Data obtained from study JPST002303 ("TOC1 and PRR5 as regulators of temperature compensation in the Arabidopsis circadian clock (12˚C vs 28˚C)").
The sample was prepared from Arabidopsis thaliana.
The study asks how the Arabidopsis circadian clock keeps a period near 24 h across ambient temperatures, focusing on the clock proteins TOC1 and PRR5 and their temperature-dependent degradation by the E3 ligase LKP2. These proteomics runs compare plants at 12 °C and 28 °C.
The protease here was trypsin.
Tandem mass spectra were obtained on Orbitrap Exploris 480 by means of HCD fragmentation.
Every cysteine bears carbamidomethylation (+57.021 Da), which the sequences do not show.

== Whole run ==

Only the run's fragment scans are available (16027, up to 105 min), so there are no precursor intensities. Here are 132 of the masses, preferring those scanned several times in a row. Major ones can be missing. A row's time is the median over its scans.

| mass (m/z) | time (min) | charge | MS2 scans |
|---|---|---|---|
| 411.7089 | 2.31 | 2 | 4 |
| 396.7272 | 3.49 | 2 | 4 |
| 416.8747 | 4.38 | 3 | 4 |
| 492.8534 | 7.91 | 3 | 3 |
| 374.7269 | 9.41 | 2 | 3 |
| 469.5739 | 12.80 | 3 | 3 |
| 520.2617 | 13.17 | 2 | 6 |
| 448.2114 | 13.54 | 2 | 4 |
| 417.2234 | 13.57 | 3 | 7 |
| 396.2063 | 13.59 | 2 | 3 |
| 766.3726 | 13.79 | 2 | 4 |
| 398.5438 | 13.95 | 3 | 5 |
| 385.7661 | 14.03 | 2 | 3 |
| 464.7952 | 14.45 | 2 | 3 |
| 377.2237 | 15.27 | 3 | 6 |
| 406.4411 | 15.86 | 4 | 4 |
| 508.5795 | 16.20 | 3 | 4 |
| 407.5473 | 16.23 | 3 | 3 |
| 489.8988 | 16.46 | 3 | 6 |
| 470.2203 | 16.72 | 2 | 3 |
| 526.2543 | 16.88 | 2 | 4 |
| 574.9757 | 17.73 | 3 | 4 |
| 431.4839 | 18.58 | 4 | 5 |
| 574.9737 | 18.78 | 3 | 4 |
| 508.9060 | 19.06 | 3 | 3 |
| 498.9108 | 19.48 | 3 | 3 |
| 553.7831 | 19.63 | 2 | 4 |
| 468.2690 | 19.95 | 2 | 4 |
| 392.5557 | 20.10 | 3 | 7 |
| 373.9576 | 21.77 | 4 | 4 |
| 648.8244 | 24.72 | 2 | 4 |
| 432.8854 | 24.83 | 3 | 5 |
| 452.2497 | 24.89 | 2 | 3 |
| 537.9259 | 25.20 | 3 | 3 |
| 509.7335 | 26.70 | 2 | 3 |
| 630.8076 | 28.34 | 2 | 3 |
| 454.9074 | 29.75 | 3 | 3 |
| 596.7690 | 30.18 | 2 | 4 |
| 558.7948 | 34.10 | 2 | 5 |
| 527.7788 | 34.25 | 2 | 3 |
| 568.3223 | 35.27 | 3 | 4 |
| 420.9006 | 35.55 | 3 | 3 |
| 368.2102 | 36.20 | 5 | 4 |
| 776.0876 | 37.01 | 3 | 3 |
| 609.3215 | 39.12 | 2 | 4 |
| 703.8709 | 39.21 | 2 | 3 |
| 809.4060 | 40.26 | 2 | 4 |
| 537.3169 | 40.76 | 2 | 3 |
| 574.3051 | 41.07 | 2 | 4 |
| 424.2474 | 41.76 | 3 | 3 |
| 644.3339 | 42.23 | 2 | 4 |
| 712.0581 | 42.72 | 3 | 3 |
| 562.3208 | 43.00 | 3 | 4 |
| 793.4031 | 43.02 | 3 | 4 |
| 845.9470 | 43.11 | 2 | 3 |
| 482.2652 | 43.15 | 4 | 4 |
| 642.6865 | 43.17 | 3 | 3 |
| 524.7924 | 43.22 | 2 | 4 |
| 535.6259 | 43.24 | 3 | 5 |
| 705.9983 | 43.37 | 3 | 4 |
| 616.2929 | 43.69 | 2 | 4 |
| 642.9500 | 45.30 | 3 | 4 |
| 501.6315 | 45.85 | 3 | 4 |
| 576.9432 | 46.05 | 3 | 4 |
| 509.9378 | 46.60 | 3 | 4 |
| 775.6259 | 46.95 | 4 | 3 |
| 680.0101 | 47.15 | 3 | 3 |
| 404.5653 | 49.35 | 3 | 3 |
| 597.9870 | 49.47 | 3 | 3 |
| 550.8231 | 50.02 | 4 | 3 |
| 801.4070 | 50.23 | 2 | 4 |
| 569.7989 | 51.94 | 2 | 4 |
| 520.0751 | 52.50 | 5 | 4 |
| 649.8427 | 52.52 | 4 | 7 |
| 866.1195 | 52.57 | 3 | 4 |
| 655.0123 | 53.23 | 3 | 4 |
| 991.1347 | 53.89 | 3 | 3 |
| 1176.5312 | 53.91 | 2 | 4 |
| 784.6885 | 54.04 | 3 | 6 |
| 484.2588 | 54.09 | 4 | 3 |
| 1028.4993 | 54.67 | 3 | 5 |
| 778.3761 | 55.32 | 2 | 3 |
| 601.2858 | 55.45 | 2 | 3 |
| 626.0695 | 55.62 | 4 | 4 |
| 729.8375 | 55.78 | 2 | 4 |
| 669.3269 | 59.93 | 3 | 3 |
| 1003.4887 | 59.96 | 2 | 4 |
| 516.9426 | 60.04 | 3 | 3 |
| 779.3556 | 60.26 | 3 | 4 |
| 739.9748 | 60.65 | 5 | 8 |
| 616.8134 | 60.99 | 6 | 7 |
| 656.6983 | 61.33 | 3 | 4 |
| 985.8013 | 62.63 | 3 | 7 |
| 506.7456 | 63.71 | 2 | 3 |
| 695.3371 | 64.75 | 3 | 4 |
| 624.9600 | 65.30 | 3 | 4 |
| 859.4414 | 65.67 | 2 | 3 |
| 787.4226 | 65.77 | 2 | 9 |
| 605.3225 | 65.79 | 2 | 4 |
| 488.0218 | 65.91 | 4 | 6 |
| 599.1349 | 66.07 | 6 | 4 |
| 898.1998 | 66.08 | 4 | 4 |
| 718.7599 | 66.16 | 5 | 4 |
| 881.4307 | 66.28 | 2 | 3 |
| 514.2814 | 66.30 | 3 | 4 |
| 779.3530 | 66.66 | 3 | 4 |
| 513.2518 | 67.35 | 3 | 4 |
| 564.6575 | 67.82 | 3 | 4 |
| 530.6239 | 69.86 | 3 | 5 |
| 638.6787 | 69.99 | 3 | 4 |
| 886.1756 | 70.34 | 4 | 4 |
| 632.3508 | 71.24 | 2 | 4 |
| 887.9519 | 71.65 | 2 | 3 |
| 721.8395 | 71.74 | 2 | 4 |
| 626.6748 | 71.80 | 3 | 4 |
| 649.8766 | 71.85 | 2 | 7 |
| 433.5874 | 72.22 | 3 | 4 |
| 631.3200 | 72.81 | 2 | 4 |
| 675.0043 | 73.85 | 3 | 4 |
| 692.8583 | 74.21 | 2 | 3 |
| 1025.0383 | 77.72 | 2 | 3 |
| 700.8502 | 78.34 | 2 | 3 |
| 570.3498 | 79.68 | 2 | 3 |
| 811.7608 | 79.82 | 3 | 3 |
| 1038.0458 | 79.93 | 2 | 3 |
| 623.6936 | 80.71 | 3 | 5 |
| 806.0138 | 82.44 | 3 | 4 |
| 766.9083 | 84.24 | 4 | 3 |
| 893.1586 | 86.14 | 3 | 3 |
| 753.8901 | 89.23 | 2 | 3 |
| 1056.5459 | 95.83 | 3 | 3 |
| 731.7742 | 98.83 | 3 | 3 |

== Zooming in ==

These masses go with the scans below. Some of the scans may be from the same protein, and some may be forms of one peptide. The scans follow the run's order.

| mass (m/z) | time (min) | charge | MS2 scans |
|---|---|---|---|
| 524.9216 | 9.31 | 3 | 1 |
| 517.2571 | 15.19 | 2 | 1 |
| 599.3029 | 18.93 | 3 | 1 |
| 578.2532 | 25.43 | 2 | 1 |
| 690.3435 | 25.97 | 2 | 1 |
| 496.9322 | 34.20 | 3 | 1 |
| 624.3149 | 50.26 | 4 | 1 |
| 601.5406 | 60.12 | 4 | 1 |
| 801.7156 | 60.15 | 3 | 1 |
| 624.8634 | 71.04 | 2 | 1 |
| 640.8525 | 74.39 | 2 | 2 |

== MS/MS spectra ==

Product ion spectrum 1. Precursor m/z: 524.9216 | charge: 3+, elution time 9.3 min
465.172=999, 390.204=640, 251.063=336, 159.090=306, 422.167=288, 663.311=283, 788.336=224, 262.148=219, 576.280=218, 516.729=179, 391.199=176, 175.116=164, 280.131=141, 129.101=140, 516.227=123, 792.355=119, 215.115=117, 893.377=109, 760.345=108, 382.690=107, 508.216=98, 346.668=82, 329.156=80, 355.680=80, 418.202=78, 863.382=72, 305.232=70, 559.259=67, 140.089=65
Suggested sequence: KAGHQTSAESWGTGR
Probability: 0.90
Next best: none found
Fragment ions:
465.172=999 ?, 390.204=640 y4, 251.063=336 ?, 159.090=306 Imm-W, 422.167=288 ?, 663.311=283 y6, 788.336=224 ?, 262.148=219 ?, 576.280=218 y5, 516.729=179 ?, 391.199=176 b8^2, 175.116=164 y1, 280.131=141 y5-NH3^2, 129.101=140 ?, 516.227=123 ?, 792.355=119 y7, 215.115=117 y2-NH3, 893.377=109 ?, 760.345=108 ?, 382.690=107 b8-NH3^2, 508.216=98 ?, 346.668=82 b7-H2O^2, 329.156=80 ?, 355.680=80 b7^2, 418.202=78 ?, 863.382=72 y8, 305.232=70 ?, 559.259=67 y5-NH3, 140.089=65 ?

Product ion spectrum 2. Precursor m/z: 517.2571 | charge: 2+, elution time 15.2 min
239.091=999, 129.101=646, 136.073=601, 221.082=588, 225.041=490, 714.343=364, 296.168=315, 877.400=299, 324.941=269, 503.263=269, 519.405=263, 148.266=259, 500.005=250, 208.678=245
Suggested sequence: VGYGGPPSGSR
Probability: 0.90
Next best: none found
Fragment ions:
239.091=999 ?, 129.101=646 a2, 136.073=601 Imm-Y, 221.082=588 ?, 225.041=490 ?, 714.343=364 y8, 296.168=315 ?, 877.400=299 y9, 324.941=269 ?, 503.263=269 y5, 519.405=263 ?, 148.266=259 ?, 500.005=250 ?, 208.678=245 ?

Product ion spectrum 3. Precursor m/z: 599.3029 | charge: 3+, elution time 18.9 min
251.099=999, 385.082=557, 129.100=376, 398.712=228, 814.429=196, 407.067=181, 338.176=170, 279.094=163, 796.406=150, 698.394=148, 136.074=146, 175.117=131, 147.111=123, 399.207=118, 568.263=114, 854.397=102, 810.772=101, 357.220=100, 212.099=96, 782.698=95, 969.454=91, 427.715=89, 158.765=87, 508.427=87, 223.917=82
Suggested sequence: RISVQNEDGTKTEYR
Probability: 0.99
Next best: none found
Fragment ions:
251.099=999 ?, 385.082=557 ?, 129.100=376 ?, 398.712=228 ?, 814.429=196 ?, 407.067=181 ?, 338.176=170 y2, 279.094=163 ?, 796.406=150 ?, 698.394=148 b6, 136.074=146 Imm-Y, 175.117=131 y1, 147.111=123 ?, 399.207=118 y6^2, 568.263=114 y4, 854.397=102 ?, 810.772=101 ?, 357.220=100 b3, 212.099=96 ?, 782.698=95 ?, 969.454=91 y8, 427.715=89 y7^2, 158.765=87 ?, 508.427=87 ?, 223.917=82 ?

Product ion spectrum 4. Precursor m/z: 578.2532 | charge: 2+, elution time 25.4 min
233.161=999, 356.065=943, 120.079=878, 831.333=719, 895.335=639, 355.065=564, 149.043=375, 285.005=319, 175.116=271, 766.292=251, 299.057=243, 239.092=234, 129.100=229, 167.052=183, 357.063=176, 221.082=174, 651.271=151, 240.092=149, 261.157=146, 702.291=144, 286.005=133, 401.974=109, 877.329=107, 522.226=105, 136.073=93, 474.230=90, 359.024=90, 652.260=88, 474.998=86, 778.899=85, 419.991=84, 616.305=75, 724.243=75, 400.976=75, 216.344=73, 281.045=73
Suggested sequence: FIEDEAM[Oxidation]ER
Probability: 0.99
Next best: none found
Fragment ions:
233.161=999 a2, 356.065=943 ?, 120.079=878 Imm-F, 831.333=719 y7-CH4SO, 895.335=639 y7, 355.065=564 ?, 149.043=375 ?, 285.005=319 ?, 175.116=271 y1, 766.292=251 y6, 299.057=243 ?, 239.092=234 ?, 129.100=229 ?, 167.052=183 ?, 357.063=176 ?, 221.082=174 ?, 651.271=151 y5, 240.092=149 ?, 261.157=146 b2, 702.291=144 y6-CH4SO, 286.005=133 ?, 401.974=109 ?, 877.329=107 y7-H2O, 522.226=105 y4, 136.073=93 ?, 474.230=90 ?, 359.024=90 ?, 652.260=88 ?, 474.998=86 ?, 778.899=85 ?, 419.991=84 ?, 616.305=75 ?, 724.243=75 ?, 400.976=75 ?, 216.344=73 ?, 281.045=73 ?

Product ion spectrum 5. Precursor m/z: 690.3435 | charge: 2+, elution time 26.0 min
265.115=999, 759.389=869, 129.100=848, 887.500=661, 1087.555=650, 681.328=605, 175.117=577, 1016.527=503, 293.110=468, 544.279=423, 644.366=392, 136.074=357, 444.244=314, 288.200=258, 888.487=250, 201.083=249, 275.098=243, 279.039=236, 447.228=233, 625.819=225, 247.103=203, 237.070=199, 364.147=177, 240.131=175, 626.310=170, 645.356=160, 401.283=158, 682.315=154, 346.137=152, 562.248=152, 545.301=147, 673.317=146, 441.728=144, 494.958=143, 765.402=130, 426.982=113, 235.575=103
Suggested sequence: EYAEKDNELIR
Probability: 0.99
Next best: none found
Fragment ions:
265.115=999 a2, 759.389=869 y6, 129.100=848 ?, 887.500=661 y7, 1087.555=650 y9, 681.328=605 prec-H2O^2, 175.117=577 y1, 1016.527=503 y8, 293.110=468 b2, 544.279=423 y9^2, 644.366=392 y5, 136.074=357 Imm-Y, 444.244=314 y7^2, 288.200=258 y2, 888.487=250 ?, 201.083=249 int AE, 275.098=243 b2-H2O, 279.039=236 ?, 447.228=233 ?, 625.819=225 y10^2, 247.103=203 ?, 237.070=199 ?, 364.147=177 b3, 240.131=175 ?, 626.310=170 ?, 645.356=160 ?, 401.283=158 y3, 682.315=154 ?, 346.137=152 b3-H2O, 562.248=152 ?, 545.301=147 ?, 673.317=146 ?, 441.728=144 ?, 494.958=143 ?, 765.402=130 ?, 426.982=113 ?, 235.575=103 ?

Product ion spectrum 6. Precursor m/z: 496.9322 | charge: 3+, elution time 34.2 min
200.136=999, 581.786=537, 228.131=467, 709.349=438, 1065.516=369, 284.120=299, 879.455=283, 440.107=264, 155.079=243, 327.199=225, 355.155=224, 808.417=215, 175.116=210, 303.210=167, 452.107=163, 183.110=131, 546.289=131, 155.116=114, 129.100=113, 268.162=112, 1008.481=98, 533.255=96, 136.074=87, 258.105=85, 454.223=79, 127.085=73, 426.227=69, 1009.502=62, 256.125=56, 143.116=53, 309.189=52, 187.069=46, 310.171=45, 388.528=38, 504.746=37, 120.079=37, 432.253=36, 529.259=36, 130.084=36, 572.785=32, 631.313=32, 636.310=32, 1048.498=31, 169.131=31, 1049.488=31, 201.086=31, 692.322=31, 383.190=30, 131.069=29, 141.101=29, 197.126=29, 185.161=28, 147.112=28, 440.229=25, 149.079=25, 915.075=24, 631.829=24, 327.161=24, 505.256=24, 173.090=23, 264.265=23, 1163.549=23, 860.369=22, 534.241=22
Suggested sequence: NLVPGEAVYNEKR
Probability: 0.99
Next best: none found
Fragment ions:
200.136=999 a2, 581.786=537 y10^2, 228.131=467 b2, 709.349=438 y5, 1065.516=369 y9, 284.120=299 int PGE, 879.455=283 y7, 440.107=264 ?, 155.079=243 int PG, 327.199=225 b3, 355.155=224 int PGEA, 808.417=215 y6, 175.116=210 y1, 303.210=167 y2, 452.107=163 ?, 183.110=131 ?, 546.289=131 y4, 155.116=114 ?, 129.100=113 ?, 268.162=112 ?, 1008.481=98 ?, 533.255=96 y9^2, 136.074=87 Imm-Y, 258.105=85 int GEA, 454.223=79 int PGEAV, 127.085=73 int PG-CO, 426.227=69 ?, 1009.502=62 ?, 256.125=56 ?, 143.116=53 ?, 309.189=52 b3-H2O, 187.069=46 int GE, 310.171=45 b3-NH3, 388.528=38 ?, 504.746=37 y8^2, 120.079=37 ?, 432.253=36 y3, 529.259=36 y4-NH3, 130.084=36 ?, 572.785=32 y10-H2O^2, 631.313=32 y11^2, 636.310=32 ?, 1048.498=31 y9-NH3, 169.131=31 int VP-CO, 1049.488=31 ?, 201.086=31 int EA, 692.322=31 y5-NH3, 383.190=30 int VPGE, 131.069=29 ?, 141.101=29 ?, 197.126=29 int VP, 185.161=28 ?, 147.112=28 ?, 440.229=25 y7^2, 149.079=25 ?, 915.075=24 ?, 631.829=24 ?, 327.161=24 ?, 505.256=24 ?, 173.090=23 int EA-CO, 264.265=23 ?, 1163.549=23 ?, 860.369=22 ?, 534.241=22 ?

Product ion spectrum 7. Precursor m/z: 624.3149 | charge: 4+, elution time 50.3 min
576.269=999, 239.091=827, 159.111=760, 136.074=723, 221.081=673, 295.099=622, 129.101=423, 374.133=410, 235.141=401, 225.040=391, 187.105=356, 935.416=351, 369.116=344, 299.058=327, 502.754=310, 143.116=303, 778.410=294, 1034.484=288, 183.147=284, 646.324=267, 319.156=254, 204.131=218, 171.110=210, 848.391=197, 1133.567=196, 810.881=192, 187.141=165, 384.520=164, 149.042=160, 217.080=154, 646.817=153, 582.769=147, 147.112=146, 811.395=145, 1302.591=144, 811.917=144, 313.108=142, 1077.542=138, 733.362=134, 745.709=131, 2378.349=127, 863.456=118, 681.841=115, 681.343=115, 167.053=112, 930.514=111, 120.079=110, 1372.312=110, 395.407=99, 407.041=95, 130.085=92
Suggested sequence: GHKIENVPEM[Oxidation]PLVVSDSAEAVEK
Probability: 0.90
Next best: none found
Fragment ions:
576.269=999 b10^2, 239.091=827 ?, 159.111=760 ?, 136.074=723 ?, 221.081=673 ?, 295.099=622 ?, 129.101=423 y1-H2O, 374.133=410 int PEM[Oxidation], 235.141=401 ?, 225.040=391 ?, 187.105=356 ?, 935.416=351 y9, 369.116=344 ?, 299.058=327 ?, 502.754=310 b9^2, 143.116=303 ?, 778.410=294 b7, 1034.484=288 y10, 183.147=284 ?, 646.324=267 y6, 319.156=254 ?, 204.131=218 ?, 171.110=210 ?, 848.391=197 y8, 1133.567=196 y11, 810.881=192 ?, 187.141=165 ?, 384.520=164 b10^3, 149.042=160 ?, 217.080=154 ?, 646.817=153 ?, 582.769=147 ?, 147.112=146 y1, 811.395=145 ?, 1302.591=144 ?, 811.917=144 ?, 313.108=142 ?, 1077.542=138 y20-H2O^2, 733.362=134 y7, 745.709=131 ?, 2378.349=127 ?, 863.456=118 ?, 681.841=115 b12^2 iso1, 681.343=115 b12^2, 167.053=112 ?, 930.514=111 ?, 120.079=110 ?, 1372.312=110 ?, 395.407=99 ?, 407.041=95 ?, 130.085=92 y1-NH3

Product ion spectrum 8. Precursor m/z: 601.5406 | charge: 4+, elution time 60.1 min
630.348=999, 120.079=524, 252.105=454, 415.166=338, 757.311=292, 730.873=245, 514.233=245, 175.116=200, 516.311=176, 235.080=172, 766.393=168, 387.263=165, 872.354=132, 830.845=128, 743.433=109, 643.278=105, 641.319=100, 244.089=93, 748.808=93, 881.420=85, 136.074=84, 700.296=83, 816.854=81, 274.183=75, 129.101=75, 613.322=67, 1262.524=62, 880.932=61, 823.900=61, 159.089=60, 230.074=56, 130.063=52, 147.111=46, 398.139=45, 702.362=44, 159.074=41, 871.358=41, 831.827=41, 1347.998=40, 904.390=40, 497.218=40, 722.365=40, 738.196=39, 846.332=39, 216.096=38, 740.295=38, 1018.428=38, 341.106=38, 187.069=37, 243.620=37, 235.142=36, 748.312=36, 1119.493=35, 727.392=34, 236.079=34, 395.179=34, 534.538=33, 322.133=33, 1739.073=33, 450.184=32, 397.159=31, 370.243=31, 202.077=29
Suggested sequence: NHYVEGGDAGNRENFINELVR
Probability: 0.99
Next best: none found
Fragment ions:
630.348=999 y5, 120.079=524 Imm-F, 252.105=454 b2, 415.166=338 b3, 757.311=292 b7, 730.873=245 y12^2, 514.233=245 b4, 175.116=200 y1, 516.311=176 y4, 235.080=172 b2-NH3, 766.393=168 y13^2, 387.263=165 y3, 872.354=132 ?, 830.845=128 b15^2, 743.433=109 y6, 643.278=105 b5, 641.319=100 ?, 244.089=93 int EN, 748.808=93 b14-NH3^2, 881.420=85 ?, 136.074=84 Imm-Y, 700.296=83 b6, 816.854=81 ?, 274.183=75 y2, 129.101=75 ?, 613.322=67 y5-NH3, 1262.524=62 ?, 880.932=61 y16^2, 823.900=61 y14^2, 159.089=60 ?, 230.074=56 int GGD, 130.063=52 ?, 147.111=46 ?, 398.139=45 b3-NH3, 702.362=44 y11^2, 159.074=41 int EG-CO, 871.358=41 ?, 831.827=41 ?, 1347.998=40 ?, 904.390=40 ?, 497.218=40 ?, 722.365=40 y12-NH3^2, 738.196=39 ?, 846.332=39 ?, 216.096=38 int EN-CO, 740.295=38 b7-NH3, 1018.428=38 ?, 341.106=38 ?, 187.069=37 int EG, 243.620=37 ?, 235.142=36 ?, 748.312=36 b14-H2O^2, 1119.493=35 ?, 727.392=34 ?, 236.079=34 ?, 395.179=34 ?, 534.538=33 ?, 322.133=33 ?, 1739.073=33 ?, 450.184=32 ?, 397.159=31 b3-H2O, 370.243=31 y3-NH3, 202.077=29 ?

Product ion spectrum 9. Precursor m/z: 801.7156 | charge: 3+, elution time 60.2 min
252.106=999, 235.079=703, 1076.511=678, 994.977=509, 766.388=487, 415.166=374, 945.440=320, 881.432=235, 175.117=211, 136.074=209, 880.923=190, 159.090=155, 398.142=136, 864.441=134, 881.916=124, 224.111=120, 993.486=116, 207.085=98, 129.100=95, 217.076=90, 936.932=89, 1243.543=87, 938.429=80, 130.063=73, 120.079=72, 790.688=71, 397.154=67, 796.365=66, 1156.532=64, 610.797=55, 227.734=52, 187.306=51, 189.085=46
Same neutral mass as scan 8, in a different charge state and at about the same time. Shared peaks include that scan's b2, b3, y1, y13^2 and y16^2.
Suggested sequence: NHYVEGGDAGNRENFINELVR
Probability: 0.90
Next best: none found
Fragment ions:
252.106=999 b2, 235.079=703 b2-NH3, 1076.511=678 y19^2, 994.977=509 y18^2, 766.388=487 y13^2, 415.166=374 b3, 945.440=320 y17^2, 881.432=235 y16^2 iso1, 175.117=211 y1, 136.074=209 Imm-Y, 880.923=190 y16^2, 159.090=155 ?, 398.142=136 b3-NH3, 864.441=134 ?, 881.916=124 ?, 224.111=120 a2, 993.486=116 ?, 207.085=98 ?, 129.100=95 ?, 217.076=90 ?, 936.932=89 y17-NH3^2, 1243.543=87 ?, 938.429=80 ?, 130.063=73 ?, 120.079=72 Imm-F, 790.688=71 ?, 397.154=67 b3-H2O, 796.365=66 ?, 1156.532=64 ?, 610.797=55 ?, 227.734=52 ?, 187.306=51 ?, 189.085=46 ?

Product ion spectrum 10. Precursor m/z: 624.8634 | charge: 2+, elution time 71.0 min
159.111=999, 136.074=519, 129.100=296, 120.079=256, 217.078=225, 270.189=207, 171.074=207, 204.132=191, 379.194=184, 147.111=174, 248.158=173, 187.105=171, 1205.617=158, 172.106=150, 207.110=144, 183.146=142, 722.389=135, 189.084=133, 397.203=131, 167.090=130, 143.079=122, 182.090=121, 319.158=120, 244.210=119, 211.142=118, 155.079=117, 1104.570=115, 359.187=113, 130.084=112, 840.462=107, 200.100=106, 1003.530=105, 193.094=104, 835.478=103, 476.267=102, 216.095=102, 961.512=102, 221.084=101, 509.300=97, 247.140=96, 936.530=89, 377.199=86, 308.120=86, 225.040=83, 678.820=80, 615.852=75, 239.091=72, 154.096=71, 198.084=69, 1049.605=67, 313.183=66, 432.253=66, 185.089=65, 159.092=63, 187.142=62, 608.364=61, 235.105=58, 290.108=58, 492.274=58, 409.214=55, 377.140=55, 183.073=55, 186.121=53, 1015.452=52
Suggested sequence: QALTLVFVETK
Probability: 0.99
Next best: none found
Fragment ions:
159.111=999 ?, 136.074=519 ?, 129.100=296 y1-H2O, 120.079=256 Imm-F, 217.078=225 ?, 270.189=207 ?, 171.074=207 ?, 204.132=191 ?, 379.194=184 ?, 147.111=174 y1, 248.158=173 y2, 187.105=171 ?, 1205.617=158 ?, 172.106=150 a2, 207.110=144 ?, 183.146=142 ?, 722.389=135 ?, 189.084=133 ?, 397.203=131 b4-NH3, 167.090=130 ?, 143.079=122 ?, 182.090=121 b2-H2O, 319.158=120 ?, 244.210=119 ?, 211.142=118 ?, 155.079=117 ?, 1104.570=115 ?, 359.187=113 y3-H2O, 130.084=112 y1-NH3, 840.462=107 ?, 200.100=106 b2, 1003.530=105 ?, 193.094=104 ?, 835.478=103 y7, 476.267=102 y4, 216.095=102 ?, 961.512=102 ?, 221.084=101 ?, 509.300=97 b5-H2O, 247.140=96 ?, 936.530=89 y8, 377.199=86 y3, 308.120=86 ?, 225.040=83 ?, 678.820=80 ?, 615.852=75 prec-H2O^2, 239.091=72 ?, 154.096=71 ?, 198.084=69 ?, 1049.605=67 y9, 313.183=66 b3, 432.253=66 ?, 185.089=65 ?, 159.092=63 ?, 187.142=62 ?, 608.364=61 b6-H2O, 235.105=58 ?, 290.108=58 ?, 492.274=58 ?, 409.214=55 ?, 377.140=55 ?, 183.073=55 b2-NH3, 186.121=53 ?, 1015.452=52 ?

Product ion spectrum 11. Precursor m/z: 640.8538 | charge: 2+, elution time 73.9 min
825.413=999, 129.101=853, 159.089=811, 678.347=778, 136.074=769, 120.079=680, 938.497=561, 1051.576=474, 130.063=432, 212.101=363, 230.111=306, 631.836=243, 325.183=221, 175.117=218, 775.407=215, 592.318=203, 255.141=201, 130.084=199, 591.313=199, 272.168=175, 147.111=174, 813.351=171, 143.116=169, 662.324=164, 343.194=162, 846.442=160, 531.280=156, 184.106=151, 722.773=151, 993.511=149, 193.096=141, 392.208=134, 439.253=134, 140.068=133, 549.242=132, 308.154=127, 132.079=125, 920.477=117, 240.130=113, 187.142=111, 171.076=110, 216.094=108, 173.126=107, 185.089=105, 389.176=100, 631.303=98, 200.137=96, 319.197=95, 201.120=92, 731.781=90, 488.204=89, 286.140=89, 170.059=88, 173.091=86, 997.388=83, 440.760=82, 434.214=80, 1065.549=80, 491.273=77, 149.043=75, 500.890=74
Suggested sequence: QTLLFSATFPR
Probability: 0.99
Next best: none found
Fragment ions:
825.413=999 y7, 129.101=853 ?, 159.089=811 ?, 678.347=778 y6, 136.074=769 ?, 120.079=680 Imm-F, 938.497=561 y8, 1051.576=474 y9, 130.063=432 ?, 212.101=363 b2-H2O, 230.111=306 b2, 631.836=243 prec-H2O^2, 325.183=221 b3-H2O, 175.117=218 y1, 775.407=215 ?, 592.318=203 ?, 255.141=201 y2-NH3, 130.084=199 ?, 591.313=199 y5, 272.168=175 y2, 147.111=174 ?, 813.351=171 ?, 143.116=169 ?, 662.324=164 ?, 343.194=162 b3, 846.442=160 ?, 531.280=156 ?, 184.106=151 ?, 722.773=151 ?, 993.511=149 ?, 193.096=141 ?, 392.208=134 ?, 439.253=134 b4-NH3, 140.068=133 ?, 549.242=132 ?, 308.154=127 ?, 132.079=125 ?, 920.477=117 y8-H2O, 240.130=113 ?, 187.142=111 ?, 171.076=110 ?, 216.094=108 ?, 173.126=107 ?, 185.089=105 ?, 389.176=100 ?, 631.303=98 ?, 200.137=96 ?, 319.197=95 ?, 201.120=92 ?, 731.781=90 ?, 488.204=89 ?, 286.140=89 ?, 170.059=88 ?, 173.091=86 int AT, 997.388=83 ?, 440.760=82 ?, 434.214=80 ?, 1065.549=80 ?, 491.273=77 ?, 149.043=75 ?, 500.890=74 ?

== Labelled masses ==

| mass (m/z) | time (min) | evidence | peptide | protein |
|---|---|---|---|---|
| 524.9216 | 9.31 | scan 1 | KAGHQTSAESWGTGR | RPL4D (or a close relative) |
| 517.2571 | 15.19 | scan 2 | VGYGGPPSGSR | RH37 |
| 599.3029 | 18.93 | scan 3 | RISVQNEDGTKTEYR | FIB2 |
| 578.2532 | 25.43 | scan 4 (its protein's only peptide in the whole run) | FIEDEAM[Oxidation]ER | At4g34730 (rests on one peptide) |
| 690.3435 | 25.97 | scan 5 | EYAEKDNELIR | RPL7C |
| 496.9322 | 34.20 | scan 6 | NLVPGEAVYNEKR | FIB2 (or a close relative) |
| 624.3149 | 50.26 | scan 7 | GHKIENVPEM[Oxidation]PLVVSDSAEAVEK | RPL4D (or a close relative) |
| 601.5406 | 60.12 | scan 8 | NHYVEGGDAGNRENFINELVR | RPL7C (or a close relative) |
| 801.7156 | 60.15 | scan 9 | NHYVEGGDAGNRENFINELVR | RPL7C (or a close relative) |
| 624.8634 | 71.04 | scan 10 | QALTLVFVETK | RH37 (or a close relative) |
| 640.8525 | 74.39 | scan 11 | QTLLFSATFPR | RH37 |

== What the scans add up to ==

- Scans 1 and 7: 2 peptides of Large ribosomal subunit protein uL4y (RPL4D, P49691). These scans cover residues 63-77 and 147-169 of its 407 residues. Each could also come from a close relative.
- Scans 2, 10 and 11: 3 peptides of DEAD-box ATP-dependent RNA helicase 37 (RH37, Q84W89). These scans cover residues 54-64, 348-358 and 418-428 of its 633 residues. 1 of the peptides could also come from a close relative.
- Scans 3 and 6: 2 peptides of rRNA 2'-O-methyltransferase fibrillarin 2 (FIB2, Q94AH9). These scans cover residues 104-130 of its 320 residues. 1 of the peptides could also come from a close relative.
- Scans 5, 8 and 9: 2 peptides of Large ribosomal subunit protein uL30x (RPL7C, P60039). These scans cover residues 54-64 and 219-239 of its 242 residues. 1 of the peptides could also come from a close relative.